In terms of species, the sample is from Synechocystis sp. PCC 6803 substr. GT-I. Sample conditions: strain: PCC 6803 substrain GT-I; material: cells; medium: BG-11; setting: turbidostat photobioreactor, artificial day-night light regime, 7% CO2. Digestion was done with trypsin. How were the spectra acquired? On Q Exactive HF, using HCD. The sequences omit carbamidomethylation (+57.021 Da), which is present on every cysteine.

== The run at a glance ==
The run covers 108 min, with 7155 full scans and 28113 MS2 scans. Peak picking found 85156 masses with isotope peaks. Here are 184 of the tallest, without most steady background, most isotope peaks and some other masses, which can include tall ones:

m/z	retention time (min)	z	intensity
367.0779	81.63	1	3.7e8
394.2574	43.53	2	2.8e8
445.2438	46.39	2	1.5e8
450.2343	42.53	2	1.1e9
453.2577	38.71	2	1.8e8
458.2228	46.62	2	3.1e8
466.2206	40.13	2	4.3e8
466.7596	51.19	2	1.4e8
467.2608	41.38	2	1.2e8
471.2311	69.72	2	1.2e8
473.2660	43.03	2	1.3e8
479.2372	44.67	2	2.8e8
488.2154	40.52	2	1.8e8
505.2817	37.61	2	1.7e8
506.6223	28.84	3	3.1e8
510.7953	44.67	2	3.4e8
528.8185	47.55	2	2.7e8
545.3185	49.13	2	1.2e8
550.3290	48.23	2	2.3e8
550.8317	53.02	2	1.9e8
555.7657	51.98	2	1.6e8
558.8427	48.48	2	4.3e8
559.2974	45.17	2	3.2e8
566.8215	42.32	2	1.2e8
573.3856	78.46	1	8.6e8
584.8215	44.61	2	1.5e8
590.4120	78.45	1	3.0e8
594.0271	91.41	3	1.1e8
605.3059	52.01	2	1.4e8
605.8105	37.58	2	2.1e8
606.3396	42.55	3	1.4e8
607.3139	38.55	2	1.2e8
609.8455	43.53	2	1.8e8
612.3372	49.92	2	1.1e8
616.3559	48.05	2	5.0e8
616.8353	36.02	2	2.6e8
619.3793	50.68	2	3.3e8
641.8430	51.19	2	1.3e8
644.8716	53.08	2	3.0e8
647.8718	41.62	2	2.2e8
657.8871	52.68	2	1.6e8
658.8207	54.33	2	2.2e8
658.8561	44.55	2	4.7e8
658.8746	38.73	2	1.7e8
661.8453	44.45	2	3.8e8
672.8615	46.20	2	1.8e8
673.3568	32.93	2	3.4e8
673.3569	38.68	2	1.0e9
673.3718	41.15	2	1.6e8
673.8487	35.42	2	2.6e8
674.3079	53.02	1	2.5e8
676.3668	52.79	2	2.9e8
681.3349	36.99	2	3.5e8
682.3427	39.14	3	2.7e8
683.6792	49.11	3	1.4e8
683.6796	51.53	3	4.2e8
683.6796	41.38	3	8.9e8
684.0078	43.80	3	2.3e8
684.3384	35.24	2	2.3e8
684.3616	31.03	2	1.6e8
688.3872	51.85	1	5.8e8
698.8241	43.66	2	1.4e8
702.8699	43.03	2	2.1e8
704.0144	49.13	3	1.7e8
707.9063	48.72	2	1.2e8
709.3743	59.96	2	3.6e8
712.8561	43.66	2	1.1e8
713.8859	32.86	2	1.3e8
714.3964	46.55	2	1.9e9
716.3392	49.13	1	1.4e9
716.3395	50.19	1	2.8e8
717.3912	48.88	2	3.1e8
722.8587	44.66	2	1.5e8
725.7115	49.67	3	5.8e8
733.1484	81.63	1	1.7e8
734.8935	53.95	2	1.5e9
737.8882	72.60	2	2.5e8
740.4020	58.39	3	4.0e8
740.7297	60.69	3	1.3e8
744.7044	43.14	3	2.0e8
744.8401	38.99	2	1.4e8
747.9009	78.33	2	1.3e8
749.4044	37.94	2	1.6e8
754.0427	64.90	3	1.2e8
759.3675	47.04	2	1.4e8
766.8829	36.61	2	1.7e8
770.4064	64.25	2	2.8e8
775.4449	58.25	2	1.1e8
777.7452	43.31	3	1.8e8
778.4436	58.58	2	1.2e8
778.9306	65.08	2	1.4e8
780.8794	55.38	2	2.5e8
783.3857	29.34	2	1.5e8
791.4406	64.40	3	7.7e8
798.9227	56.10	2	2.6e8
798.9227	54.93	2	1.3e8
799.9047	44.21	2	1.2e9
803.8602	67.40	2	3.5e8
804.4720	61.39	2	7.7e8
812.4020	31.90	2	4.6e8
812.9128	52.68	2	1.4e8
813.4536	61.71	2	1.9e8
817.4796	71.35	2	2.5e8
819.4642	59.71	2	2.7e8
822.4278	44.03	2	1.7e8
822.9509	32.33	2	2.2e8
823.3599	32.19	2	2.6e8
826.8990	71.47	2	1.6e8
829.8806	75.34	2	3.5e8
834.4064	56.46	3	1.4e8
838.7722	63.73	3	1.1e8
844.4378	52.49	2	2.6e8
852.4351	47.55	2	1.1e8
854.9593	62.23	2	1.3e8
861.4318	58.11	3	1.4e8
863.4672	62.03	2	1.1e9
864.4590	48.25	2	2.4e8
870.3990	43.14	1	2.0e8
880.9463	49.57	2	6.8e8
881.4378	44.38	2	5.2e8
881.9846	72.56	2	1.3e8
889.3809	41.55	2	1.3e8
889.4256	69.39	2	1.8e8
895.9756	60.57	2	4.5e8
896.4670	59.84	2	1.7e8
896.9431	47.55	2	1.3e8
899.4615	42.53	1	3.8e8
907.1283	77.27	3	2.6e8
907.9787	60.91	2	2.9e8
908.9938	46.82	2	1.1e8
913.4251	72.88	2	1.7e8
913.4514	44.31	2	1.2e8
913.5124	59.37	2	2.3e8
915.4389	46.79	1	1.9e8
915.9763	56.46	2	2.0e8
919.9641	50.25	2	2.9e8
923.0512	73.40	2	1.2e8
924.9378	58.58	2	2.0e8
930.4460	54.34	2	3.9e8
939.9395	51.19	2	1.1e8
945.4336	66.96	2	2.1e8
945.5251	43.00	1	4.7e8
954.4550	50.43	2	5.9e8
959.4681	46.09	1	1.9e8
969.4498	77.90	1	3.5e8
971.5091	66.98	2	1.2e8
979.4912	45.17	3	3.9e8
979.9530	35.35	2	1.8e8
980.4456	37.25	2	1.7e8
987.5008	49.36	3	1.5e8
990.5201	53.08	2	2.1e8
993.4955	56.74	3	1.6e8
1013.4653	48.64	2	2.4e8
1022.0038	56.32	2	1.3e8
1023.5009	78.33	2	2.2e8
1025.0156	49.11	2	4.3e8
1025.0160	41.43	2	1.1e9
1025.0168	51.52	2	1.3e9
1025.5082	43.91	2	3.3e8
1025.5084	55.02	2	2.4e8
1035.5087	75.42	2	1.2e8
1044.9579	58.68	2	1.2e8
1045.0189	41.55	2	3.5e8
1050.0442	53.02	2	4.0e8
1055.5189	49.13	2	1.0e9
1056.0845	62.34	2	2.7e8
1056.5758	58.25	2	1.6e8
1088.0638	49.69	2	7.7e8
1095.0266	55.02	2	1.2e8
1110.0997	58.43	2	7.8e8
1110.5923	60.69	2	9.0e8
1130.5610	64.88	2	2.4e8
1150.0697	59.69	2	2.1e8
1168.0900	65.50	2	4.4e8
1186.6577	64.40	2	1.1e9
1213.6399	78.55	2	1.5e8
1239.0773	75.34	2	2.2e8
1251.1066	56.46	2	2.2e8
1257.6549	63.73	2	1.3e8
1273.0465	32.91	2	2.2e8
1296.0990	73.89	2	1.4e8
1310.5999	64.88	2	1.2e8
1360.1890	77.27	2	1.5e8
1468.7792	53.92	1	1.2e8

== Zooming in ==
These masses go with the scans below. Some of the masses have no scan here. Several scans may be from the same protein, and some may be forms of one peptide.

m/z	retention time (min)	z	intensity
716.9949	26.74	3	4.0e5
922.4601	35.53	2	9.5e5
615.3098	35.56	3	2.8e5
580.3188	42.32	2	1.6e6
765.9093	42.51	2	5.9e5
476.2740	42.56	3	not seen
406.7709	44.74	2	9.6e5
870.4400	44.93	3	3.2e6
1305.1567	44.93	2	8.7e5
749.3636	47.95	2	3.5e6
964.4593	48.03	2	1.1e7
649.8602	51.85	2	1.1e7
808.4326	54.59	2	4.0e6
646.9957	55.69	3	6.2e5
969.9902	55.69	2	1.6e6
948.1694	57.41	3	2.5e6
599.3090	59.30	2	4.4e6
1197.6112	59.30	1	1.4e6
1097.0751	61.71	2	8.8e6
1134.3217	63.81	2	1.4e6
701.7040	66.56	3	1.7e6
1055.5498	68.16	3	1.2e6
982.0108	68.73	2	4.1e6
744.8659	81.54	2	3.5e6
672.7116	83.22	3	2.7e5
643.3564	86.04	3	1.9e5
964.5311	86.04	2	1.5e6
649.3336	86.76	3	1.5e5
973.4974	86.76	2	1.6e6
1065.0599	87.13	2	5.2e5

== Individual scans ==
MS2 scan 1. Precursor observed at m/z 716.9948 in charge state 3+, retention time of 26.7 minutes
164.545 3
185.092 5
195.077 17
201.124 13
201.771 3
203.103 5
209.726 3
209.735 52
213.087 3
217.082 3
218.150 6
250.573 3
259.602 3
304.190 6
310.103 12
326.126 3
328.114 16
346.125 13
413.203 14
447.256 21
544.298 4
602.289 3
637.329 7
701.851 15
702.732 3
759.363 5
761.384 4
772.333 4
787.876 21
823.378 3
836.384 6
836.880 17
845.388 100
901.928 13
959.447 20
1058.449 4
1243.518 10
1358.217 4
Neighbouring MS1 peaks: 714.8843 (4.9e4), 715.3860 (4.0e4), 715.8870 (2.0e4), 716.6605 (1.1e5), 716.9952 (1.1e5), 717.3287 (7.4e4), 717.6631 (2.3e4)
Best match: ETDIN(deam)GDEADRGIQADTQAK isolated at M+1 - highly likely, 90%
Interpreted peaks:
| m/z | ion |
|---|---|
| 845.388 | y16++ |
| 787.876 | y15++ |
| 447.256 | y4 |
| 959.447 | y18++ |
| 836.880 | y16-NH3++ |
| 328.114 | b3-H2O |
| 701.851 | y13++ |
| 346.125 | b3 |
| 901.928 | y17++ |
| 201.124 | y2-NH3 |
| 637.329 | y12++ |
| 218.150 | y2 |
| 836.384 | y16-H2O++ |
| 759.363 | y14++ |
| 203.103 | a2 |
| 544.298 | y10++ |
| 761.384 | y7 |
| 217.082 | int(TD) |
| 213.087 | b2-H2O |

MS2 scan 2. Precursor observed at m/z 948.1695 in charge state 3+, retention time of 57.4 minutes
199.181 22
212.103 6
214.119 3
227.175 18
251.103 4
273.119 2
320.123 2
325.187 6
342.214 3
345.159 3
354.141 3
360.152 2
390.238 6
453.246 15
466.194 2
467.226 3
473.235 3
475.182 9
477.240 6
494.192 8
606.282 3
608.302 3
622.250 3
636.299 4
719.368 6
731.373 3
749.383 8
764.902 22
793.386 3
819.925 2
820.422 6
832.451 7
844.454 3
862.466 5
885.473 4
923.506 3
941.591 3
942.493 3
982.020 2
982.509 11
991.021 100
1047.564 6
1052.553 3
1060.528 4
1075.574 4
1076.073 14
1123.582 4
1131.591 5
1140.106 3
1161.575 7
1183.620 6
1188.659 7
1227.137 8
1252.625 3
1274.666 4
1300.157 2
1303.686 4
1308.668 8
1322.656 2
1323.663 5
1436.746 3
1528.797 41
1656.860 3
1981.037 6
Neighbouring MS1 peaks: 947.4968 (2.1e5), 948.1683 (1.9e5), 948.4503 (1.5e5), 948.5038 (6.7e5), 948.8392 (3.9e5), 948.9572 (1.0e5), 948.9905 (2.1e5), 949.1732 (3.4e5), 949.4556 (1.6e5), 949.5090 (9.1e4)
Best match: LIYSSQGIPNLQPQDLKDILESSQR - almost certain, 99%
Interpreted peaks:
| m/z | ion |
|---|---|
| 991.021 | y17++ |
| 1528.797 | y13 |
| 199.181 | a2 |
| 764.902 | y13++ |
| 227.175 | b2 |
| 453.246 | int(PNLQ) |
| 1076.073 | y19++ |
| 982.509 | y17-NH3++ |
| 1308.668 | y23++ |
| 749.383 | b7 |
| 1188.659 | y10 |
| 832.451 | y7 |
| 820.422 | y14-NH3++ |
| 1981.037 | y17 |
| 477.240 | y4 |
| 325.187 | int(IPN) |
| 212.103 | int(PN) |
| 1047.564 | y18++ |
| 719.368 | y6 |
| 390.238 | b3 |
| 1131.591 | y20-NH3++ |
| 862.466 | b8 |
| 251.103 | int(YS) |
| 1075.574 | y9 |
| 885.473 | y15++ |
| 1303.686 | y11 |
| 731.373 | b7-H2O |
| 1140.106 | y20++ |
| 606.282 | y5 |
| 1656.860 | y14 |
| 942.493 | y16++ |
| 844.454 | b8-H2O |
| 360.152 | int(SSQG) |
| 1300.157 | y23-NH3++ |
| 982.020 | y17-H2O++ |
| 273.119 | int(SQG) |
| 466.194 | int(YSSQ) |
| 819.925 | y14-H2O++ |

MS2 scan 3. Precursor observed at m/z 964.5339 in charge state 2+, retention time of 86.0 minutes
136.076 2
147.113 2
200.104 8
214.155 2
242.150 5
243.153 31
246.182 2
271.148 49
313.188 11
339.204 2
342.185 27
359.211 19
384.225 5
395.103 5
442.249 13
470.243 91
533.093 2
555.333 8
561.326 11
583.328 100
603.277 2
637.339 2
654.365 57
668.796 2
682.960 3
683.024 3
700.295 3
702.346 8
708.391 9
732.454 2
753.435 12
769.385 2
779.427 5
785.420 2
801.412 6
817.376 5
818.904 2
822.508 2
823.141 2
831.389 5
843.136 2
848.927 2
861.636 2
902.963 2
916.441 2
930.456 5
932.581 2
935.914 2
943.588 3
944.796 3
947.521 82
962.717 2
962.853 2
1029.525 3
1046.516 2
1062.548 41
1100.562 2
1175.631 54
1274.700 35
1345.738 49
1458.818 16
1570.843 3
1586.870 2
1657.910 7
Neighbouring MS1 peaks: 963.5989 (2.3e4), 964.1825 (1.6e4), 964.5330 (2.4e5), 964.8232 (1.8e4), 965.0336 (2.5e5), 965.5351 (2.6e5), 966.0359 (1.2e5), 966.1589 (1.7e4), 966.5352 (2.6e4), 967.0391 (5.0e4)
Best match: (+26)-MLAQLAVLDPAAFSEVVK - highly likely, 85%
Interpreted peaks:
| m/z | ion |
|---|---|
| 583.328 | b5 |
| 470.243 | b4 |
| 947.521 | y9 |
| 654.365 | b6 |
| 1175.631 | y11 |
| 271.148 | b2 |
| 1345.738 | y13 |
| 1062.548 | y10 |
| 1274.700 | y12 |
| 243.153 | a2 |
| 342.185 | b3 |
| 1458.818 | y14 |
| 442.249 | a4 |
| 753.435 | b7 |
| 561.326 | y5 |
| 313.188 | int(LAQ) |
| 708.391 | y6 |
| 200.104 | int(AQ) |
| 555.333 | a5 |
| 1657.910 | y16 |
| 384.225 | int(AQLA) |
| 779.427 | y7 |
| 242.150 | int(QL) |
| 214.155 | int(QL-CO) |
| 147.113 | y1 |
| 603.277 | int(PAAFSE) |
| 1586.870 | y15 |
| 246.182 | y2 |
| 637.339 | b6-NH3 |

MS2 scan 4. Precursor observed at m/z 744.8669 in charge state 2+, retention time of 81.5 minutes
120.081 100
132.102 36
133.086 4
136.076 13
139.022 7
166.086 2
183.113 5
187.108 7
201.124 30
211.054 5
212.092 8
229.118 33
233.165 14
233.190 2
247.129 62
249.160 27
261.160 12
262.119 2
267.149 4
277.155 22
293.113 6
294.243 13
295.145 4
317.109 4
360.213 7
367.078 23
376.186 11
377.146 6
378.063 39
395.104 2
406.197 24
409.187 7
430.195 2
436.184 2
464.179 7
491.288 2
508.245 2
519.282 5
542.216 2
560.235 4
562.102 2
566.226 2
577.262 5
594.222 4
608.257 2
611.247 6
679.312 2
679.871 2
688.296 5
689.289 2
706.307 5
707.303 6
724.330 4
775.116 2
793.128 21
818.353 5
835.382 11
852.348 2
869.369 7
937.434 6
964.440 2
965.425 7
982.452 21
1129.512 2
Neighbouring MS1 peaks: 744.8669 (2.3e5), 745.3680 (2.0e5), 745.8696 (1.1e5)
Best match: IYELSDNFFLDL - almost certain, 99%
Interpreted peaks:
| m/z | ion |
|---|---|
| 120.081 | F immonium |
| 247.129 | y2 |
| 132.102 | y1 |
| 229.118 | y2-H2O |
| 201.124 | int(LS) |
| 249.160 | a2 |
| 406.197 | b3 |
| 277.155 | b2 |
| 982.452 | b8 |
| 233.165 | int(FL-CO) |
| 136.076 | Y immonium |
| 261.160 | int(FL) |
| 376.186 | int(FLD) |
| 835.382 | b7 |
| 464.179 | int(SDNF) |
| 409.187 | int(NFF) |
| 965.425 | b8-NH3 |
| 360.213 | y3 |
| 293.113 | int(YE) |
| 377.146 | int(DNF) |
| 183.113 | int(LS-H2O) |
| 818.353 | b7-NH3 |
| 519.282 | b4 |
| 317.109 | int(SDN) |
| 295.145 | int(FF) |
| 267.149 | int(FF-CO) |
| 262.119 | int(NF) |
| 964.440 | b8-H2O |
| 430.195 | int(LSDN) |
| 1129.512 | b9 |
| 491.288 | a4 |

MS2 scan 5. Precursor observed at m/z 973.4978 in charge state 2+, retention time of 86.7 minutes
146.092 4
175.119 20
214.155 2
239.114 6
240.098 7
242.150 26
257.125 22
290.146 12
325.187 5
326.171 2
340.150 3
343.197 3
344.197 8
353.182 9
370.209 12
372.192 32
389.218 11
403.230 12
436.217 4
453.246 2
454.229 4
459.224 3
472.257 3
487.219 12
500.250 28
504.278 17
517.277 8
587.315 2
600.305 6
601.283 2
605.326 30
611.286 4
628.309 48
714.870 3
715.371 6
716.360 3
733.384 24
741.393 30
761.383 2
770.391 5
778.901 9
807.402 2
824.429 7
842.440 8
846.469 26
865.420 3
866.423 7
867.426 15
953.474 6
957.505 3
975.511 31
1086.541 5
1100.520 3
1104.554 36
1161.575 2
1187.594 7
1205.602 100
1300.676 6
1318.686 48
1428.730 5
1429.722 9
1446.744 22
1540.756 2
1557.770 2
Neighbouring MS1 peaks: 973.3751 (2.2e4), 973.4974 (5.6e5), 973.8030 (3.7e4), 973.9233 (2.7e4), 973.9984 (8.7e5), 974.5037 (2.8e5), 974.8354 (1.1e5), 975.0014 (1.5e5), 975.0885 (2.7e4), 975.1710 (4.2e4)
Best match: (pyro)-QFLQQLTEELQTTLDR - almost certain, 99%
Interpreted peaks:
| m/z | ion |
|---|---|
| 1205.602 | y10 |
| 628.309 | b5 |
| 1318.686 | y11 |
| 1104.554 | y9 |
| 372.192 | b3 |
| 975.511 | y8 |
| 605.326 | y5 |
| 741.393 | b6 |
| 500.250 | b4 |
| 242.150 | int(LQ) |
| 846.469 | y7 |
| 733.384 | y6 |
| 257.125 | int(QQ) |
| 1446.744 | y12 |
| 175.119 | y1 |
| 504.278 | y4 |
| 370.209 | int(LQQ) |
| 290.146 | y2 |
| 403.230 | y3 |
| 389.218 | int(FLQ) |
| 1429.722 | y12-NH3 |
| 778.901 | y13-H2O++ |
| 344.197 | a3 |
| 517.277 | int(FLQQ) |
| 842.440 | b7 |
| 1187.594 | y10-H2O |
| 824.429 | b7-H2O |
| 1300.676 | y11-H2O |
| 953.474 | b8-H2O |
| 715.371 | y6-H2O |
| 1428.730 | y12-H2O |
| 325.187 | int(QLT-H2O) |
| 1086.541 | y9-H2O |
| 611.286 | b5-NH3 |
| 716.360 | y6-NH3 |
| 472.257 | a4 |
| 1100.520 | b9 |
| 957.505 | y8-H2O |
| 714.870 | y12-H2O++ |
| 343.197 | int(QLT) |
| 214.155 | int(LQ-CO) |
| 587.315 | y5-H2O |
| 1557.770 | y13-NH3 |

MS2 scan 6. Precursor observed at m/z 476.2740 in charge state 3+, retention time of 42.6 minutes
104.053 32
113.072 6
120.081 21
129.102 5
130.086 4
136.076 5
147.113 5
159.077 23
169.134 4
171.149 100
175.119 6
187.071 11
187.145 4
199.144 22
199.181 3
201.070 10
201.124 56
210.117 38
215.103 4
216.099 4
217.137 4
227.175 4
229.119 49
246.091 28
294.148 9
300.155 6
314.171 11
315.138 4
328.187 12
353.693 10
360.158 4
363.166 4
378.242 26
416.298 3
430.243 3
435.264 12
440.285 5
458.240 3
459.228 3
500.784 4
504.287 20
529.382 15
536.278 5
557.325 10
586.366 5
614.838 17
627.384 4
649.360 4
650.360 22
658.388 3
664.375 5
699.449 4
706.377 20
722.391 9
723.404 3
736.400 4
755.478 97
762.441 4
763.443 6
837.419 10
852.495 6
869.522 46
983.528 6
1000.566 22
Best match: VVDLMNPEILRK - almost certain, 99%
Interpreted peaks:
| m/z | ion |
|---|---|
| 171.149 | a2 |
| 755.478 | y6 |
| 201.124 | int(DL-CO) |
| 229.119 | int(DL) |
| 869.522 | y7 |
| 104.053 | M immonium |
| 246.091 | int(MN) |
| 378.242 | y6++ |
| 199.144 | b2 |
| 1000.566 | y8 |
| 614.838 | y10++ |
| 529.382 | y4 |
| 435.264 | y7++ |
| 328.187 | int(VDL) |
| 314.171 | b3 |
| 557.325 | y9++ |
| 852.495 | y7-NH3 |
| 983.528 | y8-NH3 |
| 147.113 | y1 |
| 664.375 | y11++ |
| 129.102 | y1-H2O |
| 360.158 | int(DLM) |
| 500.784 | y8++ |
| 227.175 | int(IL) |
| 130.086 | y1-NH3 |
| 215.103 | int(VD) |
| 416.298 | y3 |
| 459.228 | int(VDLM) |
| 199.181 | int(IL-CO) |

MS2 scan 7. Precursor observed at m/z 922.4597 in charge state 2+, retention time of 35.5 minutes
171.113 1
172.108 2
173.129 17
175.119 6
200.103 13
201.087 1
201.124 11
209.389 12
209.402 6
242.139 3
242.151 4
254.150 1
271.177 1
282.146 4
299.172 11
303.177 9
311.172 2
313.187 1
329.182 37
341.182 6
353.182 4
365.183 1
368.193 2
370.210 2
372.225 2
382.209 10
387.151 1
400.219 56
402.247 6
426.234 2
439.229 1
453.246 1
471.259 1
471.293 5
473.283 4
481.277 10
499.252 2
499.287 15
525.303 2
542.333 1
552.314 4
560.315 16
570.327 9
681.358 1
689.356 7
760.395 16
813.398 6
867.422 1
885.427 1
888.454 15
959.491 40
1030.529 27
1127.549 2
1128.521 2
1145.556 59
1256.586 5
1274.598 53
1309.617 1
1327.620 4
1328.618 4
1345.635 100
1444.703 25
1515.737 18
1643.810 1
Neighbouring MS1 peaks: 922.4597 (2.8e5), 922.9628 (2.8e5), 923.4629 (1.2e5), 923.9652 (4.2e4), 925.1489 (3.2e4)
Best match: SIQAVAEN(deam)AAQAESAVQR - almost certain, 99%
Interpreted peaks:
| m/z | ion |
|---|---|
| 1345.635 | y13 |
| 1145.556 | y11 |
| 400.219 | b4 |
| 1274.598 | y12 |
| 959.491 | y9 |
| 329.182 | b3 |
| 1030.529 | y10 |
| 1444.703 | y14 |
| 1515.737 | y15 |
| 173.129 | a2 |
| 760.395 | y7 |
| 560.315 | y5 |
| 499.287 | b5 |
| 888.454 | y8 |
| 200.103 | int(QA) |
| 299.172 | int(QAV) |
| 201.124 | b2 |
| 481.277 | b5-H2O |
| 382.209 | b4-H2O |
| 303.177 | y2 |
| 570.327 | b6 |
| 689.356 | y6 |
| 813.398 | y16-H2O++ |
| 402.247 | y3 |
| 175.119 | y1 |
| 471.293 | a5 |
| 1256.586 | y12-H2O |
| 552.314 | b6-H2O |
| 242.151 | int(IQ) |
| 473.283 | y4 |
| 1328.618 | y13-NH3 |
| 1327.620 | y13-H2O |
| 311.172 | b3-H2O |
| 370.210 | int(QAVA) |
| 1127.549 | y11-H2O |
| 172.108 | int(QA-CO) |
| 1128.521 | y11-NH3 |
| 372.225 | a4 |
| 542.333 | a6 |
| 171.113 | int(AV) |
| 681.358 | b7-H2O |
| 885.427 | b9 |
| 387.151 | int(AEN(deam)A) |
| 313.187 | int(IQA) |
| 1643.810 | y16 |
| 867.422 | b9-H2O |
| 201.087 | int(AE) |

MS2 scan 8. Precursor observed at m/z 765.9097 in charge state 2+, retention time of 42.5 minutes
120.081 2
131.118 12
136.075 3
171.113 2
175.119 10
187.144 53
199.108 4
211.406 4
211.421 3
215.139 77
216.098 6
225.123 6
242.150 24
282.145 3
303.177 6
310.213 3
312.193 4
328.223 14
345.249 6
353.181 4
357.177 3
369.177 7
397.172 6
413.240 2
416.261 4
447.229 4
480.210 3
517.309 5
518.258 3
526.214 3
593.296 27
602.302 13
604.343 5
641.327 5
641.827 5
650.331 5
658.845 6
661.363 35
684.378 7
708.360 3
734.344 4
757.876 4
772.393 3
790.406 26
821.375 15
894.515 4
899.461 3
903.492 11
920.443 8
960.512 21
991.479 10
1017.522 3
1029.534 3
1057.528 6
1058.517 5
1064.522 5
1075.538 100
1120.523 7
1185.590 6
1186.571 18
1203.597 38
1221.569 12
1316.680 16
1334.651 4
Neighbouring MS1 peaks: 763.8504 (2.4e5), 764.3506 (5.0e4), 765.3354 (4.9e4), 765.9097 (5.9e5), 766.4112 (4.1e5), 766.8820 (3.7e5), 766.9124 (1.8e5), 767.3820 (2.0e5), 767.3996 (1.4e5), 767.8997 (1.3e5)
Best match: TLLQN(deam)GLEGSTLQR - almost certain, 99%
Interpreted peaks:
| m/z | ion |
|---|---|
| 1075.538 | y10 |
| 215.139 | b2 |
| 187.144 | a2 |
| 1203.597 | y11 |
| 661.363 | y6 |
| 593.296 | y11-H2O++ |
| 790.406 | y7 |
| 242.150 | int(LQ) |
| 960.512 | y9 |
| 1186.571 | y11-NH3 |
| 1316.680 | y12 |
| 328.223 | b3 |
| 602.302 | y11++ |
| 903.492 | y8 |
| 175.119 | y1 |
| 1057.528 | y10-H2O |
| 658.845 | y12++ |
| 303.177 | y2 |
| 1185.590 | y11-H2O |
| 604.343 | y5 |
| 517.309 | y4 |
| 650.331 | y12-NH3++ |
| 1058.517 | y10-NH3 |
| 416.261 | y3 |
| 772.393 | y7-H2O |
| 310.213 | b3-H2O |
| 357.177 | int(LQN(deam)) |
| 171.113 | int(GL) |

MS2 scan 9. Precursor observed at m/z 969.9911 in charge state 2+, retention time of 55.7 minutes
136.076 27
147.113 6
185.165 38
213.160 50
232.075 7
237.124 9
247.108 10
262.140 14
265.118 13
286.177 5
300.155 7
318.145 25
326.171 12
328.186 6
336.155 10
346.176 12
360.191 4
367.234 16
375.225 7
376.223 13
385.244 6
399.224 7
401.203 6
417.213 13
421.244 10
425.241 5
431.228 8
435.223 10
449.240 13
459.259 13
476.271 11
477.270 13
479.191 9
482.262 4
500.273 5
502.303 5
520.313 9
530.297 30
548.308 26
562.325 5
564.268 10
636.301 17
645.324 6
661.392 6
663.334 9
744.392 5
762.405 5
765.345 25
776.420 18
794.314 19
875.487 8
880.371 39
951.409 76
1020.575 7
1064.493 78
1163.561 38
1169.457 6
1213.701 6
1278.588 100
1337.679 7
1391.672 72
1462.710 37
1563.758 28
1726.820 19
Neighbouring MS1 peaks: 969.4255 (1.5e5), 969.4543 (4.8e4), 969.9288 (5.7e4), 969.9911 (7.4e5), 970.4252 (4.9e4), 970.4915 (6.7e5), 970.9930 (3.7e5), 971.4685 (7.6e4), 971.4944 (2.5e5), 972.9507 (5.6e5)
Best match: IVYTAIDVLADECTIDK - almost certain, 99%
Interpreted peaks:
| m/z | ion |
|---|---|
| 1278.588 | y11 |
| 1064.493 | y9 |
| 951.409 | y8 |
| 1391.672 | y12 |
| 213.160 | b2 |
| 880.371 | y7 |
| 185.165 | a2 |
| 1163.561 | y10 |
| 1462.710 | y13 |
| 530.297 | b5-H2O |
| 1563.758 | y14 |
| 136.076 | Y immonium |
| 548.308 | b5 |
| 318.145 | int(YTA-H2O) |
| 765.345 | y6 |
| 1726.820 | y15 |
| 776.420 | b7 |
| 636.301 | y5 |
| 262.140 | y2 |
| 449.240 | int(YTAI) |
| 459.259 | b4-H2O |
| 265.118 | int(YT) |
| 376.223 | b3 |
| 477.270 | b4 |
| 476.271 | y4 |
| 247.108 | int(YT-H2O) |
| 435.223 | int(VYTA) |
| 336.155 | int(YTA) |
| 237.124 | int(YT-CO) |
| 520.313 | a5 |
| 875.487 | b8 |
| 399.224 | int(AIDV) |
| 375.225 | y3 |
| 300.155 | int(AID) |
| 401.203 | int(TAID) |
| 147.113 | y1 |
| 661.392 | b6 |
| 328.186 | int(IDV) |
| 286.177 | int(TAI) |

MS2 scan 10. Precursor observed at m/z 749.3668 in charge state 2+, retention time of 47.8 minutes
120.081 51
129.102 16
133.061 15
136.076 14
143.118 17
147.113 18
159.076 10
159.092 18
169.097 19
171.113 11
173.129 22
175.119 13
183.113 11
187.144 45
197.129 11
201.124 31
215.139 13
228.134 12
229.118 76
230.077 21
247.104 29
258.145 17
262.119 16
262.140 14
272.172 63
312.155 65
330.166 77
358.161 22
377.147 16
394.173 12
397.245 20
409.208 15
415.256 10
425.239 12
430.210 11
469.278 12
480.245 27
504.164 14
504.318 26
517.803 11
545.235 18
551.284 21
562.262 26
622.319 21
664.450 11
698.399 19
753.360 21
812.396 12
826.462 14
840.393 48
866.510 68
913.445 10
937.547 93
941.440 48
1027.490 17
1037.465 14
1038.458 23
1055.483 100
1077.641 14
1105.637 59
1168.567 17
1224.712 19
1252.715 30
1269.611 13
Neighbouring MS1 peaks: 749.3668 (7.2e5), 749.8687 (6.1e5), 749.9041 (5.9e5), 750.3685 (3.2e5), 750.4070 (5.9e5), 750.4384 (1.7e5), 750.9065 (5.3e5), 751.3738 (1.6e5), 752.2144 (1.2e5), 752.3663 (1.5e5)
Best match: LDTINTSMAAAFS(fo)K - highly likely, 90%
Interpreted peaks:
| m/z | ion |
|---|---|
| 1055.483 | y10 |
| 330.166 | b3 |
| 229.118 | b2 |
| 312.155 | b3-H2O |
| 120.081 | F immonium |
| 840.393 | y8 |
| 941.440 | y9 |
| 187.144 | int(TI-CO) |
| 201.124 | a2 |
| 480.245 | y4 |
| 1038.458 | y10-NH3 |
| 753.360 | y7 |
| 551.284 | y5 |
| 622.319 | y6 |
| 147.113 | y1 |
| 1168.567 | y11 |
| 129.102 | y1-H2O |
| 409.208 | y3 |
| 1037.465 | y10-H2O |
| 262.140 | y2 |
| 215.139 | int(TI) |
| 1269.611 | y12 |
| 425.239 | b4-H2O |
| 228.134 | int(IN) |
| 197.129 | int(TI-H2O) |

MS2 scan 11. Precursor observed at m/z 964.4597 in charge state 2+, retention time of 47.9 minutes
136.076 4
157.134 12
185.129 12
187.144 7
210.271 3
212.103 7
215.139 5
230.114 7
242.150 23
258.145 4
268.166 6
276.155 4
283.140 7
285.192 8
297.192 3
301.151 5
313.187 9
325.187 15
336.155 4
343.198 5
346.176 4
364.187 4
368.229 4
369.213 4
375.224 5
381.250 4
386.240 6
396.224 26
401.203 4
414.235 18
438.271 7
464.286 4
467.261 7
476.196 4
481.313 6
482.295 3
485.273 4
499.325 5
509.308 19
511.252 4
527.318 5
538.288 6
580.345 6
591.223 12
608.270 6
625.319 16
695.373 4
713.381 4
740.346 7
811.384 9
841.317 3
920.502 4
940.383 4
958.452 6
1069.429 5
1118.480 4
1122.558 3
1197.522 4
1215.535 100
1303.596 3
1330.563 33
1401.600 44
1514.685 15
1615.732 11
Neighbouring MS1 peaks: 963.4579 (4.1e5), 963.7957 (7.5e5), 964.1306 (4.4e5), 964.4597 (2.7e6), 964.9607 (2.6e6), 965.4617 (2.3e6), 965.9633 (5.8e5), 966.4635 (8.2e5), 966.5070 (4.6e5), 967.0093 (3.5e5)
Best match: ALGATIADPCFADSYVEK - almost certain, 99%
Interpreted peaks:
| m/z | ion |
|---|---|
| 1215.535 | y10 |
| 1401.600 | y12 |
| 1330.563 | y11 |
| 396.224 | b5-H2O |
| 242.150 | b3 |
| 509.308 | b6-H2O |
| 414.235 | b5 |
| 625.319 | y5 |
| 1514.685 | y13 |
| 185.129 | b2 |
| 591.223 | int(PCFAD) |
| 157.134 | a2 |
| 1615.732 | y14 |
| 313.187 | b4 |
| 811.384 | y7 |
| 285.192 | a4 |
| 740.346 | y6 |
| 212.103 | int(GAT-H2O) |
| 230.114 | int(GAT) |
| 187.144 | int(TI-CO) |
| 958.452 | y8 |
| 386.240 | a5 |
| 608.270 | y10++ |
| 538.288 | y4 |
| 580.345 | b7-H2O |
| 343.198 | int(LGAT) |
| 499.325 | a6 |
| 215.139 | int(TI) |
| 375.224 | y3 |
| 527.318 | b6 |
| 136.076 | Y immonium |
| 713.381 | b8 |
| 1118.480 | y9 |
| 258.145 | y2-H2O |
| 276.155 | y2 |
| 401.203 | int(TIAD) |
| 1197.522 | y10-H2O |
| 695.373 | b8-H2O |
| 476.196 | int(PCFA) |
| 1303.596 | b13 |

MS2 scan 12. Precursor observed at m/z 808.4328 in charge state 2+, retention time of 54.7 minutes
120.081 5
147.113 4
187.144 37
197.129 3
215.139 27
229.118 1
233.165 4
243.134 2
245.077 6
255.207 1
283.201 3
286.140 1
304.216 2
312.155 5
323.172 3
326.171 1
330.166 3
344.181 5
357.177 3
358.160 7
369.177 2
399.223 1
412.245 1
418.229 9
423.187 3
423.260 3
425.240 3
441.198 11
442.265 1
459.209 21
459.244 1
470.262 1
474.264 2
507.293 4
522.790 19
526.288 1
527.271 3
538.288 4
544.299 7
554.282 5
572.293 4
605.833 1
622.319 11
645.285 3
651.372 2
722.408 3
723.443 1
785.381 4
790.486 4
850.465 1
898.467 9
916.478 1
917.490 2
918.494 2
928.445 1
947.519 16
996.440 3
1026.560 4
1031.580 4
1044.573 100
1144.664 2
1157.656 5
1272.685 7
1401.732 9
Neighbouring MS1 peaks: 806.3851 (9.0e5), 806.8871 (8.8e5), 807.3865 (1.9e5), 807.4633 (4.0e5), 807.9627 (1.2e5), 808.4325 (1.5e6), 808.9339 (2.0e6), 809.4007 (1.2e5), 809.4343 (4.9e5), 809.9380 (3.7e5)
Best match: TLEDLPPQALDYLK - almost certain, 99%
Interpreted peaks:
| m/z | ion |
|---|---|
| 1044.573 | y9 |
| 187.144 | a2 |
| 215.139 | b2 |
| 459.209 | b4 |
| 522.790 | y9++ |
| 947.519 | y8 |
| 622.319 | int(PPQALD) |
| 441.198 | b4-H2O |
| 1401.732 | y12 |
| 1272.685 | y11 |
| 358.160 | int(LED) |
| 544.299 | a5 |
| 245.077 | int(ED) |
| 1157.656 | y10 |
| 344.181 | b3 |
| 554.282 | b5-H2O |
| 1026.560 | y9-H2O |
| 572.293 | b5 |
| 538.288 | y4 |
| 507.293 | int(PPQAL) |
| 147.113 | y1 |
| 423.260 | y3 |
| 722.408 | y6 |
| 197.129 | b2-H2O |
| 323.172 | int(PPQ) |
| 651.372 | y5 |
| 243.134 | int(LE) |
| 474.264 | y8++ |
| 326.171 | b3-H2O |
| 229.118 | int(DL) |
| 850.465 | y7 |

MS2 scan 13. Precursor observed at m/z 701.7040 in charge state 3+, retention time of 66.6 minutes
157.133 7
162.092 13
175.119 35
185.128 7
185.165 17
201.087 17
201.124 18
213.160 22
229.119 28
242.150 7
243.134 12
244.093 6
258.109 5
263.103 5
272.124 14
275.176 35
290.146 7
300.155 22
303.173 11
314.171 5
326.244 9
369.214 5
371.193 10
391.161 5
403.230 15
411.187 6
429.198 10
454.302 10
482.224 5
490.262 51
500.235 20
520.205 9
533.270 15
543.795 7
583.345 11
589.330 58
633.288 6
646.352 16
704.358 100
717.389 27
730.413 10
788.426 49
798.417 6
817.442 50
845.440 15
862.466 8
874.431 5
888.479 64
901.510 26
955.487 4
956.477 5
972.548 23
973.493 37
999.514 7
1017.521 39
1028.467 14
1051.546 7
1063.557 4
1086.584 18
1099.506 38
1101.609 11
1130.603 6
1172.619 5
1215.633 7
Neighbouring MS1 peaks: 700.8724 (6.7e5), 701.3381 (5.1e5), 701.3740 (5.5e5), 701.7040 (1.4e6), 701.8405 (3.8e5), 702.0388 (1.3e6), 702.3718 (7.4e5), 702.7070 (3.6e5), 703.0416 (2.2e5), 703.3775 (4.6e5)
Best match: VLLQEFDQLEALDVSLDR - almost certain, 99%
Interpreted peaks:
| m/z | ion |
|---|---|
| 704.358 | y6 |
| 888.479 | y8 |
| 589.330 | y5 |
| 490.262 | y4 |
| 817.442 | y7 |
| 1017.521 | y9 |
| 973.493 | b8 |
| 175.119 | y1 |
| 229.119 | int(LD) |
| 300.155 | int(ALD) |
| 213.160 | b2 |
| 1086.584 | b9 |
| 201.124 | int(SL) |
| 201.087 | int(EA) |
| 185.165 | a2 |
| 845.440 | b7 |
| 403.230 | y3 |
| 243.134 | int(LE) |
| 583.345 | b5 |
| 454.302 | b4 |
| 429.198 | int(EALD) |
| 730.413 | b6 |
| 371.193 | int(LQE) |
| 520.205 | int(QEFD) |
| 326.244 | b3 |
| 290.146 | y2 |
| 999.514 | y9-H2O |
| 157.133 | int(AL-CO) |
| 1215.633 | b10 |
| 242.150 | int(LQ) |
| 185.128 | int(AL) |
| 1130.603 | y10 |
| 244.093 | int(DQ) |
| 956.477 | b8-NH3 |
| 263.103 | int(FD) |
| 314.171 | int(LEA) |
| 391.161 | int(FDQ) |
| 258.109 | int(QE) |
| 955.487 | b8-H2O |

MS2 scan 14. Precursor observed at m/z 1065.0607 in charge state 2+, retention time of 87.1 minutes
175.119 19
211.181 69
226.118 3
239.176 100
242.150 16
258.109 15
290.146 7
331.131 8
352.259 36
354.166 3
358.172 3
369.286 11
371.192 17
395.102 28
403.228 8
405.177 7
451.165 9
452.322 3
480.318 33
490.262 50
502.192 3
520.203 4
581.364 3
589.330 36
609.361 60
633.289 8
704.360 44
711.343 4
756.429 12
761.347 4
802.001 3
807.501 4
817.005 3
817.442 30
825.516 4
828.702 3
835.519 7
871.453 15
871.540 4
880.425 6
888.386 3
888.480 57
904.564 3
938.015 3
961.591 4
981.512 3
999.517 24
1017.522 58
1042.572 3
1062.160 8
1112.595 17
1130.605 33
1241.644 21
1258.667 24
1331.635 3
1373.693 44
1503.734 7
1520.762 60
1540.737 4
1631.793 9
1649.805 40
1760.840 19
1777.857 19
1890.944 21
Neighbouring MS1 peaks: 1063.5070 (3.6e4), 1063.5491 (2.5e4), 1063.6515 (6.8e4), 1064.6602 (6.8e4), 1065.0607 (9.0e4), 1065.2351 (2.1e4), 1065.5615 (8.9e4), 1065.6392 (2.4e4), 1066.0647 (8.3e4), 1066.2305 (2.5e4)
Compared with scan 13, this peptide measures about 26.02 Da heavier. Recurring here: scan 13's y3, y4, y5, y6, y7, y8, y9 and y10. Moved by the same mass: that scan's b2 to 239.176, b3 to 352.259, b4 to 480.318, b5 to 609.361, b6 to 756.429.
Best match: (+26)-VLLQEFDQLEALDVSLDR - highly likely, 90%
Interpreted peaks:
| m/z | ion |
|---|---|
| 239.176 | b2 |
| 211.181 | a2 |
| 609.361 | b5 |
| 1520.762 | y13 |
| 1017.522 | y9 |
| 888.480 | y8 |
| 490.262 | y4 |
| 1373.693 | y12 |
| 704.360 | y6 |
| 1649.805 | y14 |
| 589.330 | y5 |
| 352.259 | b3 |
| 1130.605 | y10 |
| 480.318 | b4 |
| 817.442 | y7 |
| 1258.667 | y11 |
| 999.517 | b8 |
| 1241.644 | b10 |
| 1890.944 | y16 |
| 1777.857 | y15 |
| 175.119 | y1 |
| 1760.840 | y15-NH3 |
| 371.192 | int(LQE) |
| 1112.595 | b9 |
| 242.150 | int(LQ) |
| 871.453 | b7 |
| 258.109 | int(QE) |
| 756.429 | b6 |
| 1631.793 | y14-H2O |
| 403.228 | y3 |
| 290.146 | y2 |
| 405.177 | int(QEF) |
| 1503.734 | y13-NH3 |
| 880.425 | y15-H2O++ |
| 520.203 | int(QEFD) |
| 452.322 | a4 |
| 581.364 | a5 |
| 981.512 | b8-H2O |

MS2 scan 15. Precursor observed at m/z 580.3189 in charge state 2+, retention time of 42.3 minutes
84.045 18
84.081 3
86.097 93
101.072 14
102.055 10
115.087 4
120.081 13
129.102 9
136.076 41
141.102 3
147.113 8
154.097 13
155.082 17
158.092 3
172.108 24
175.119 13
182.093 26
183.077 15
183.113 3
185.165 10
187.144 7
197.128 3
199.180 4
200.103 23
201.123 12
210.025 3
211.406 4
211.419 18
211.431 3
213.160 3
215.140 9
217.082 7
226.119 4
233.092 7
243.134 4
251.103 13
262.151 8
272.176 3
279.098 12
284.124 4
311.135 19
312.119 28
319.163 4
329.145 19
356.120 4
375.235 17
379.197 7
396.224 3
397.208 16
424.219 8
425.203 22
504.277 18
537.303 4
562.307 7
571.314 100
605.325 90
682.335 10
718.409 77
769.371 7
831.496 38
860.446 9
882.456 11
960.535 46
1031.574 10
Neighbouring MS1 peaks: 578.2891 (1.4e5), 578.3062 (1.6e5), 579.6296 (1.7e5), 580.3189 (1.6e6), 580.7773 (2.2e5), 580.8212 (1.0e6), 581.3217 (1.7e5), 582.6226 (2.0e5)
Best match: QAELLTELSR - almost certain, 99%
Interpreted peaks:
| m/z | ion |
|---|---|
| 571.314 | precursor-H2O++ |
| 86.097 | L/I immonium |
| 605.325 | y5 |
| 718.409 | y6 |
| 960.535 | y8 |
| 831.496 | y7 |
| 312.119 | b3-NH3 |
| 182.093 | b2-H2O |
| 172.108 | a2 |
| 200.103 | b2 |
| 425.203 | b4-NH3 |
| 329.145 | b3 |
| 311.135 | b3-H2O |
| 504.277 | y4 |
| 84.045 | E-H2O immonium |
| 375.235 | y3 |
| 183.077 | b2-NH3 |
| 101.072 | a1 |
| 175.119 | y1 |
| 201.123 | int(LS) |
| 1031.574 | y9 |
| 102.055 | E immonium |
| 215.140 | int(LT) |
| 424.219 | b4-H2O |
| 262.151 | y2 |
| 187.144 | int(LT-CO) |
| 537.303 | b5-H2O |
| 243.134 | int(EL) |
| 183.113 | int(LS-H2O) |
| 158.092 | y1-NH3 |
| 197.128 | int(LT-H2O) |

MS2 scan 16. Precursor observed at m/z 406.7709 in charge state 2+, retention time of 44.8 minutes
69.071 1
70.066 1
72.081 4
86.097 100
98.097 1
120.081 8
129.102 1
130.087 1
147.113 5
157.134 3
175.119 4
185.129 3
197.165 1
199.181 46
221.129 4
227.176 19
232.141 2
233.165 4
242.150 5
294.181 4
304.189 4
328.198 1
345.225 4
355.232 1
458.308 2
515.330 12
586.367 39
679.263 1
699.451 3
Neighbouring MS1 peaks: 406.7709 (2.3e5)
Best match: ILAGLLGR - almost certain, 99%
Interpreted peaks:
| m/z | ion |
|---|---|
| 86.097 | L/I immonium |
| 199.181 | a2 |
| 586.367 | y6 |
| 227.176 | b2 |
| 515.330 | y5 |
| 242.150 | int(LAG) |
| 175.119 | y1 |
| 345.225 | y3 |
| 699.451 | y7 |
| 185.129 | int(LA) |
| 157.134 | int(LA-CO) |
| 232.141 | y2 |
| 458.308 | y4 |
| 328.198 | y3-NH3 |
| 355.232 | b4 |

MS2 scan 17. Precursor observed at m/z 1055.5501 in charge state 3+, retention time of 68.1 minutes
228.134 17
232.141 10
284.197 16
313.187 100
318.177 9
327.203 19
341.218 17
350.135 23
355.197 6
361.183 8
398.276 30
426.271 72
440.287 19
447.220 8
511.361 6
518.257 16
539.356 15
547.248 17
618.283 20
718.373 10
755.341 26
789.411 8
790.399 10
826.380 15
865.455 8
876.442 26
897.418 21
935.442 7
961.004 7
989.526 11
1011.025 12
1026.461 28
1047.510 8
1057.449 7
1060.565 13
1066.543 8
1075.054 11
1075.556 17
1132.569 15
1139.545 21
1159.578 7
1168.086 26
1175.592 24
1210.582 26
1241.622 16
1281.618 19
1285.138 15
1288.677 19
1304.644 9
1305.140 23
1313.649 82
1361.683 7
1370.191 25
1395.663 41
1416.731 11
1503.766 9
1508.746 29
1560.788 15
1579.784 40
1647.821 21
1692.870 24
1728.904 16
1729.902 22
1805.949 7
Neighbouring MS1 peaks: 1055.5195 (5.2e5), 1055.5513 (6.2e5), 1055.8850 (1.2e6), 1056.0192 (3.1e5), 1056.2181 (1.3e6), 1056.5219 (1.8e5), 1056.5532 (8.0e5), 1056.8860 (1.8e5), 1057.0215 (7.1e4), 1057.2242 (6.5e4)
Best match: VVNLIGSFADQTNLLALNAAIEAAHAGEEGR - almost certain, 99%
Interpreted peaks:
| m/z | ion |
|---|---|
| 313.187 | b3 |
| 1313.649 | y26++ |
| 426.271 | b4 |
| 1395.663 | y14 |
| 1579.784 | y16 |
| 398.276 | a4 |
| 1508.746 | y15 |
| 1026.461 | y10 |
| 755.341 | y7 |
| 1210.582 | y12 |
| 1168.086 | y23++ |
| 1370.191 | y27++ |
| 1692.870 | y17 |
| 1305.140 | y26-NH3++ |
| 1139.545 | y11 |
| 897.418 | y9 |
| 618.283 | y6 |
| 1281.618 | y13 |
| 440.287 | int(VNLI) |
| 327.203 | int(VNL) |
| 341.218 | int(NLI) |
| 228.134 | int(NL) |
| 1075.556 | y21++ 13C |
| 547.248 | y5 |
| 1241.622 | y24++ |
| 284.197 | int(LIG) |
| 1132.569 | y22++ |
| 539.356 | b5 |
| 1285.138 | y25++ |
| 826.380 | y8 |
| 1011.025 | y20++ |
| 1075.054 | y21++ |
| 790.399 | y16++ |
| 232.141 | y2 |
| 1304.644 | y26-H2O++ |
| 1066.543 | y21-NH3++ |
| 361.183 | y3 |
| 1805.949 | y18 |
| 1361.683 | y27-NH3++ |
| 1159.578 | y23-NH3++ |
| 511.361 | a5 |
Apparently also in the isolation window: GEYLSGSQLDALSATVAEGNK, charge 2, m/z 1055.52; its peaks: y3 318.177, b3 350.135, y4 447.220, y5 518.257, y7 718.373, y8 789.411, y9 876.442, b9 935.442, y10 989.526, y11 1060.565, y12 1175.592, y13 1288.677, y14 1416.731, y15 1503.766, y16 1560.788, y17 1647.821

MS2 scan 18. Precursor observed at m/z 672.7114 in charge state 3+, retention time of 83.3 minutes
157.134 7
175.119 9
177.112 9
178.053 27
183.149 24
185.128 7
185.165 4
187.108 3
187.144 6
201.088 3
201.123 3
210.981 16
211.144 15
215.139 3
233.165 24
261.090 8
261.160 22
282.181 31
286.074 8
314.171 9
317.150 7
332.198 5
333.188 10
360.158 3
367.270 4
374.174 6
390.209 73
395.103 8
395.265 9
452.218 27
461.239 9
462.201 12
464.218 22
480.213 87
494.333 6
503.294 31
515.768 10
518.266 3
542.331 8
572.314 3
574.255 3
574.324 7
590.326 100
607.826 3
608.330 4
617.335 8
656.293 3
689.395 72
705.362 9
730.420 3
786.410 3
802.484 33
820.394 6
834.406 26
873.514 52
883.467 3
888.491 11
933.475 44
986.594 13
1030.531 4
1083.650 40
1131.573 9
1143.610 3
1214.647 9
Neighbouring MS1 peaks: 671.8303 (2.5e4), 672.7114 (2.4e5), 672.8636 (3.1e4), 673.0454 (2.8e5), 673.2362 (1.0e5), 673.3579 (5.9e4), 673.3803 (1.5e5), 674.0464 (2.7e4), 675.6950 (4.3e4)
Best match: FLAELMEVPIAIVSLGASR - almost certain, 99%
Interpreted peaks:
| m/z | ion |
|---|---|
| 590.326 | y6 |
| 390.209 | y4 |
| 689.395 | y7 |
| 873.514 | y9 |
| 933.475 | b8 |
| 1083.650 | y11 |
| 802.484 | y8 |
| 282.181 | int(PIA) |
| 503.294 | y5 |
| 834.406 | b7 |
| 233.165 | a2 |
| 183.149 | int(PI-CO) |
| 261.160 | b2 |
| 211.144 | int(PI) |
| 986.594 | y10 |
| 333.188 | y3 |
| 314.171 | int(LAE) |
| 1214.647 | b11 |
| 705.362 | b6 |
| 461.239 | b4 |
| 395.265 | int(PIAI) |
| 175.119 | y1 |
| 542.331 | y11++ |
| 261.090 | int(ME) |
| 185.128 | int(LA) |
| 574.324 | b5 |
| 157.134 | int(LA-CO) |
| 374.174 | int(ELM) |
| 494.333 | int(PIAIV) |
| 332.198 | b3 |
| 1030.531 | b9 |
| 572.314 | y6-H2O |
| 187.108 | int(VS) |
| 1143.610 | b10 |
| 201.123 | int(SL) |
| 201.088 | int(AE) |
| 360.158 | int(MEV) |

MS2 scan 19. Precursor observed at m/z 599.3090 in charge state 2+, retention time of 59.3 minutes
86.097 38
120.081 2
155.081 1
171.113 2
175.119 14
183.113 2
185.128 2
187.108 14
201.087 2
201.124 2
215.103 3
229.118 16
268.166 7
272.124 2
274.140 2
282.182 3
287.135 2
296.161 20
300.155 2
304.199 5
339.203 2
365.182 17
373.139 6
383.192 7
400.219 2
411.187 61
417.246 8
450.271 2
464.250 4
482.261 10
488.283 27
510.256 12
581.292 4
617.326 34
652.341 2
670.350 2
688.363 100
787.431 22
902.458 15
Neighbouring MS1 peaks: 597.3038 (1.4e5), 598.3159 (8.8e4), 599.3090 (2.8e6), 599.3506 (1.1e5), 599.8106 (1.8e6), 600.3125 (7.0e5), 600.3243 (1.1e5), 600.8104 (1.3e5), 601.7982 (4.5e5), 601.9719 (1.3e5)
Best match: (pyro)-QALDVAEALER - almost certain, 99%
Interpreted peaks:
| m/z | ion |
|---|---|
| 688.363 | y6 |
| 411.187 | b4 |
| 86.097 | L/I immonium |
| 617.326 | y5 |
| 488.283 | y4 |
| 787.431 | y7 |
| 296.161 | b3 |
| 229.118 | int(LD) |
| 902.458 | y8 |
| 175.119 | y1 |
| 187.108 | int(DV-CO) |
| 510.256 | b5 |
| 482.261 | a5 |
| 417.246 | y3 |
| 383.192 | a4 |
| 268.166 | a3 |
| 581.292 | b6 |
| 215.103 | int(DV) |
| 201.124 | int(LD-CO) |
| 171.113 | int(VA) |
| 201.087 | int(AE) |
| 670.350 | y6-H2O |
| 272.124 | int(AEA) |
| 300.155 | int(ALD) |
| 400.219 | y3-NH3 |
| 287.135 | y2-NH3 |
| 185.128 | int(AL) |
| 155.081 | a2 |

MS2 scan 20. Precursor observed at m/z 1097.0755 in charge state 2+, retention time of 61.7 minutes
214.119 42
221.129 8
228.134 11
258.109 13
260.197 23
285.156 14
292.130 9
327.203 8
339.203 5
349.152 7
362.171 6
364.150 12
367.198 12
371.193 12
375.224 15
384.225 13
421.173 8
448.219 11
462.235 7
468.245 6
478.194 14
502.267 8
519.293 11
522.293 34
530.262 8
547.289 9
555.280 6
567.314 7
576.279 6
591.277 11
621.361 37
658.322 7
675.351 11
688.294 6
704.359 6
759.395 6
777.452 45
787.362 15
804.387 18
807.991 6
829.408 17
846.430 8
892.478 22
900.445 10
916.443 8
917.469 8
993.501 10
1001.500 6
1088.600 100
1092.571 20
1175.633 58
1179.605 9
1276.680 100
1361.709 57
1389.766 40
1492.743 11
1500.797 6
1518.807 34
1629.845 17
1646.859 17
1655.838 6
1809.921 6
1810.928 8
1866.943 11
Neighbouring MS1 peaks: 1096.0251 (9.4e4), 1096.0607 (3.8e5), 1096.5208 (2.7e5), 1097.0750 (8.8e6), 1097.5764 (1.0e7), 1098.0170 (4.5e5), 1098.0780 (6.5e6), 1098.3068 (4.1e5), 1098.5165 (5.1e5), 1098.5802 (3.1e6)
Best match: VNLGYQEITSPVDGVVFDLK - almost certain, 99%
Interpreted peaks:
| m/z | ion |
|---|---|
| 1276.680 | y12 |
| 1088.600 | y10 |
| 1175.633 | y11 |
| 777.452 | y7 |
| 214.119 | b2 |
| 1389.766 | y13 |
| 621.361 | y5 |
| 522.293 | y4 |
| 1518.807 | y14 |
| 260.197 | y2 |
| 892.478 | y8 |
| 804.387 | b7 |
| 1629.845 | y15-NH3 |
| 1646.859 | y15 |
| 787.362 | b7-NH3 |
| 375.224 | y3 |
| 478.194 | int(GYQE) |
| 285.156 | int(NLG) |
| 384.225 | b4 |
| 258.109 | int(QE) |
| 371.193 | int(QEI) |
| 367.198 | b4-NH3 |
| 448.219 | int(NLGY) |
| 675.351 | b6 |
| 519.293 | a5 |
| 1866.943 | y17 |
| 228.134 | int(NL) |
| 900.445 | b8-NH3 |
| 547.289 | b5 |
| 292.130 | int(YQ) |
| 530.262 | b5-NH3 |
| 917.469 | b8 |
| 327.203 | b3 |
| 1810.928 | y16 13C |
| 421.173 | int(YQE) |
| 462.235 | int(LGYQ) |
| 349.152 | int(GYQ) |
| 567.314 | int(PVDGVV) |
| 658.322 | b6-NH3 |
| 1809.921 | y16 |
| 468.245 | int(PVDGV) |
| 1500.797 | y14-H2O |
| 1001.500 | b9-NH3 |
| 362.171 | int(VFD) |

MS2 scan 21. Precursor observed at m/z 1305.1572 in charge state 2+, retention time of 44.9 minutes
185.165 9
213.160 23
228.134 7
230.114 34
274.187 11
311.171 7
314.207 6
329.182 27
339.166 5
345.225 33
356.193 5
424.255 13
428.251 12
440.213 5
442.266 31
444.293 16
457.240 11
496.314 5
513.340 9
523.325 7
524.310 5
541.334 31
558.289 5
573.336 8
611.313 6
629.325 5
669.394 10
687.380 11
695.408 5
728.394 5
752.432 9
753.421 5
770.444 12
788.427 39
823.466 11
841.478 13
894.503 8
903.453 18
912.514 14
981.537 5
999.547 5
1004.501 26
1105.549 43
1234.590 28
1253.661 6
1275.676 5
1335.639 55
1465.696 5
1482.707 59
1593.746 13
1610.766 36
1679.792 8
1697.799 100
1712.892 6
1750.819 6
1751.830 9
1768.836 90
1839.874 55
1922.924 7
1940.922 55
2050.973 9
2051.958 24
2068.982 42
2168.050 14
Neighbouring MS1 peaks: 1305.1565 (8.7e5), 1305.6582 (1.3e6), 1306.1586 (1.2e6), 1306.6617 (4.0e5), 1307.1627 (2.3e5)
Best match: IVTQVQTAASQFTETTDTNEVAVR - almost certain, 99%
Interpreted peaks:
| m/z | ion |
|---|---|
| 1697.799 | y15 |
| 1768.836 | y16 |
| 1482.707 | y13 |
| 1335.639 | y12 |
| 1839.874 | y17 |
| 1940.922 | y18 |
| 1105.549 | y10 |
| 2068.982 | y19 |
| 788.427 | y7 |
| 1610.766 | y14 |
| 230.114 | int(TQ) |
| 345.225 | y3 |
| 442.266 | b4 |
| 541.334 | b5 |
| 1234.590 | y11 |
| 329.182 | int(VTQ) |
| 1004.501 | y9 |
| 2051.958 | y19-NH3 |
| 213.160 | b2 |
| 903.453 | y8 |
| 444.293 | y4 |
| 912.514 | b9 |
| 2168.050 | y20 |
| 424.255 | b4-H2O |
| 841.478 | b8 |
| 1593.746 | y14-NH3 |
| 770.444 | b7 |
| 428.251 | int(VTQV) |
| 457.240 | int(TQVQ) |
| 274.187 | y2 |
| 687.380 | y6 |
| 823.466 | b8-H2O |
| 669.394 | b6 |
| 1751.830 | y16-H2O 13C |
| 513.340 | a5 |
| 2050.973 | y19-H2O |
| 752.432 | b7-H2O |
| 185.165 | a2 |
| 573.336 | y5 |
| 894.503 | b9-H2O |
| 1679.792 | y15-H2O |
| 311.171 | int(VTQ-H2O) |
| 228.134 | int(QV) |
| 1922.924 | b18 |
| 523.325 | b5-H2O |
| 314.207 | b3 |
| 1750.819 | y16-H2O |
| 999.547 | b10 |
| 981.537 | b10-H2O |
| 356.193 | int(QVQ) |
| 524.310 | b5-NH3 |
| 753.421 | b7-NH3 |

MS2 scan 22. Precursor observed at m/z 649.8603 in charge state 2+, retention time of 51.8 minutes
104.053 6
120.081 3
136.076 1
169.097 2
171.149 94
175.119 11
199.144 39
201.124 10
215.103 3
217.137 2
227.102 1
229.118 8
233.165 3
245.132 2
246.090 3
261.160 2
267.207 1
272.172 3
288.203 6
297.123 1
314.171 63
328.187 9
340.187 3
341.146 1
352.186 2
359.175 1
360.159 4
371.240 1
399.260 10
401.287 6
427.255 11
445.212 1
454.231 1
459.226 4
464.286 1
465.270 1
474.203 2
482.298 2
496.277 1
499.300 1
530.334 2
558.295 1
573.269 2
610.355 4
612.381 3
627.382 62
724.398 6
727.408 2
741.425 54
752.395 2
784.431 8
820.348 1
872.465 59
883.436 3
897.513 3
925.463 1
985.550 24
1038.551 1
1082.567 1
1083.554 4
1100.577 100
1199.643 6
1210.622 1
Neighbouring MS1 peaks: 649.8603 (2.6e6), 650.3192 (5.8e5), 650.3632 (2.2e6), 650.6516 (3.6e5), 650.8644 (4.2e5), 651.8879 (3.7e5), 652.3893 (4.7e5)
Against scan 6, the neutral mass is about 128.09 Da lighter. The peaks in common include that scan's b2 and b3. Moved by the same mass: scan 6's y3 to 288.203 (y2 here), y4 to 401.287 (y3 here), y6 to 627.382 (y5 here), y7 to 741.425 (y6 here), y8 to 872.465 (y7 here).
Best match: VVDLMNPEILR - almost certain, 99%
Interpreted peaks:
| m/z | ion |
|---|---|
| 1100.577 | y9 |
| 171.149 | a2 |
| 314.171 | b3 |
| 627.382 | y5 |
| 872.465 | y7 |
| 741.425 | y6 |
| 199.144 | b2 |
| 985.550 | y8 |
| 427.255 | b4 |
| 175.119 | y1 |
| 399.260 | a4 |
| 201.124 | int(DL-CO) |
| 328.187 | int(VDL) |
| 229.118 | int(DL) |
| 104.053 | M immonium |
| 1199.643 | y10 |
| 724.398 | y6-NH3 |
| 288.203 | y2 |
| 401.287 | y3 |
| 360.159 | int(DLM) |
| 459.226 | int(VDLM) |
| 610.355 | y5-NH3 |
| 1083.554 | y9-NH3 |
| 246.090 | int(MN) |
| 215.103 | int(VD) |
| 340.187 | int(PEI) |
| 530.334 | y4 |
| 217.137 | int(LM-CO) |
| 245.132 | int(LM) |
| 474.203 | int(DLMN) |
| 359.175 | int(LMN) |
| 1082.567 | y9-H2O |
| 341.146 | int(NPE) |
| 558.295 | b5 |
| 454.231 | int(NPEI) |
| 227.102 | int(PE) |

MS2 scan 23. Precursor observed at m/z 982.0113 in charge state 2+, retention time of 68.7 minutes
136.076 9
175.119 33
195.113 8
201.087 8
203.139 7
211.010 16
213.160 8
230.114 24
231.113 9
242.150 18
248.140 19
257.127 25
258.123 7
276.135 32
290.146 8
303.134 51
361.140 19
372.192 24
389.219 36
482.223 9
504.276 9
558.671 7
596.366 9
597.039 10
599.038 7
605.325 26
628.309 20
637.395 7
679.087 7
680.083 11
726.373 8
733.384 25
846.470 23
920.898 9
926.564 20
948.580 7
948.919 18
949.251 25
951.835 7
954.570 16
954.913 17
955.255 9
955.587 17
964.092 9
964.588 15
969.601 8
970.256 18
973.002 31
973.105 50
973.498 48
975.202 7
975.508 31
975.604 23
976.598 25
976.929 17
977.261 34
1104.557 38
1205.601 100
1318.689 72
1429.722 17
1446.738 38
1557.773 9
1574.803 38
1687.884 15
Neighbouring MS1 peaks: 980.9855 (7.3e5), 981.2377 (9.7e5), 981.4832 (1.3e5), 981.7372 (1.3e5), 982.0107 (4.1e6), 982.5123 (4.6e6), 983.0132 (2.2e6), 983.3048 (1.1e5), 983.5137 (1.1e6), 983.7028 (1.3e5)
Compared with scan 5, the neutral mass is about 17.03 Da heavier. Recurring here: scan 5's y5, y6, y7, y8, y9, y10, y11 and y12. Shifted by that mass: that scan's b3 to 389.219.
Best match: QFLQQLTEELQTTLDR - almost certain, 99%
Interpreted peaks:
| m/z | ion |
|---|---|
| 1205.601 | y10 |
| 1318.689 | y11 |
| 973.498 | precursor-NH3++ |
| 1446.738 | y12 |
| 1574.803 | y13 |
| 1104.557 | y9 |
| 389.219 | b3 |
| 175.119 | y1 |
| 276.135 | b2 |
| 973.002 | precursor-H2O++ |
| 975.508 | y8 |
| 605.325 | y5 |
| 257.127 | int(QQ) |
| 733.384 | y6 |
| 372.192 | b3-NH3 |
| 230.114 | int(QT) |
| 846.470 | y7 |
| 628.309 | b5-NH3 |
| 248.140 | a2 |
| 242.150 | int(LQ) |
| 1429.722 | y12-NH3 |
| 1687.884 | y14 |
| 1557.773 | y13-NH3 |
| 504.276 | y4 |
| 290.146 | y2 |
| 258.123 | b2-H2O |

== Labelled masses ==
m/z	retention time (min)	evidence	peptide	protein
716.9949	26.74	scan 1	ETDIN(deam)GDEADRGIQADTQAK isolated at M+1	sll0041
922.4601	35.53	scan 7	SIQAVAEN(deam)AAQAESAVQR	sll0041
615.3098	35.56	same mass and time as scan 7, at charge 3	SIQAVAEN(deam)AAQAESAVQR	sll0041
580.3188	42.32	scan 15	QAELLTELSR	sll0041
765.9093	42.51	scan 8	TLLQN(deam)GLEGSTLQR	hlyD
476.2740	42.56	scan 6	VVDLMNPEILRK	purA
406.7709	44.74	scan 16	ILAGLLGR	hlyD
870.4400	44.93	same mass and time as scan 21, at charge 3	IVTQVQTAASQFTETTDTNEVAVR	sll0041
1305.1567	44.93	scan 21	IVTQVQTAASQFTETTDTNEVAVR	sll0041
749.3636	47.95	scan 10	LDTINTSMAAAFS(fo)K	rpsT
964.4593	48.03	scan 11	ALGATIADPCFADSYVEK	sll0041
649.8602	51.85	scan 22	VVDLMNPEILR	purA
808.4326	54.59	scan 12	TLEDLPPQALDYLK	purA
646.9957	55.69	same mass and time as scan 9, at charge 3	IVYTAIDVLADECTIDK	minD
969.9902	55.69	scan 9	IVYTAIDVLADECTIDK	minD
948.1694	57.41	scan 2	LIYSSQGIPNLQPQDLKDILESSQR	Activator of photopigment and puc expression (P74295)
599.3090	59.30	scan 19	(pyro)-QALDVAEALER	sll0041
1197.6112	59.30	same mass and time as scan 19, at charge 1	(pyro)-QALDVAEALER	sll0041
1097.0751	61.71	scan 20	VNLGYQEITSPVDGVVFDLK	hlyD
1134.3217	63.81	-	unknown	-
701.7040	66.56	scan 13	VLLQEFDQLEALDVSLDR	purA
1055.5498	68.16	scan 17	VVNLIGSFADQTNLLALNAAIEAAHAGEEGR	sll0041
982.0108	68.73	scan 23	QFLQQLTEELQTTLDR	sll0041
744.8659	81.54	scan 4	IYELSDNFFLDL	Activator of photopigment and puc expression (P74295)
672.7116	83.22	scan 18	FLAELMEVPIAIVSLGASR	purA
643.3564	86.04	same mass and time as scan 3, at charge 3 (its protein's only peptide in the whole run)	(+26)-MLAQLAVLDPAAFSEVVK	rplT (rests on one peptide)
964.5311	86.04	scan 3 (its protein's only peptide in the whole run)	(+26)-MLAQLAVLDPAAFSEVVK	rplT (rests on one peptide)
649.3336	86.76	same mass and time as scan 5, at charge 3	(pyro)-QFLQQLTEELQTTLDR	sll0041
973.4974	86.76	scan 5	(pyro)-QFLQQLTEELQTTLDR	sll0041
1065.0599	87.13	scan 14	(+26)-VLLQEFDQLEALDVSLDR	purA

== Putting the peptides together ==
- Scans 1, 5, 7, 11, 15, 17, 19, 21 and 23: 8 peptides of Putative methyl-accepting chemotaxis protein sll0041 (sll0041, Q55445). These scans cover residues 71-90, 325-334, 465-480, 555-572, 720-743, 752-762, 769-786 and 832-862 of its 1000 residues.
- Scans 2 and 4: 2 peptides of Activator of photopigment and puc expression (slr1694, P74295). These scans cover residues 6-30 and 139-150 of its 150 residues.
- Scans 6, 12, 13, 14, 18 and 22: 5 peptides of Adenylosuccinate synthetase (purA, P73290). These scans cover residues 79-96, 148-159 and 386-418 of its 444 residues.
- Scans 8, 16 and 20: 3 peptides of HlyD family of secretion proteins (hlyD, P74175). These scans cover residues 161-174, 270-277 and 425-444 of its 583 residues.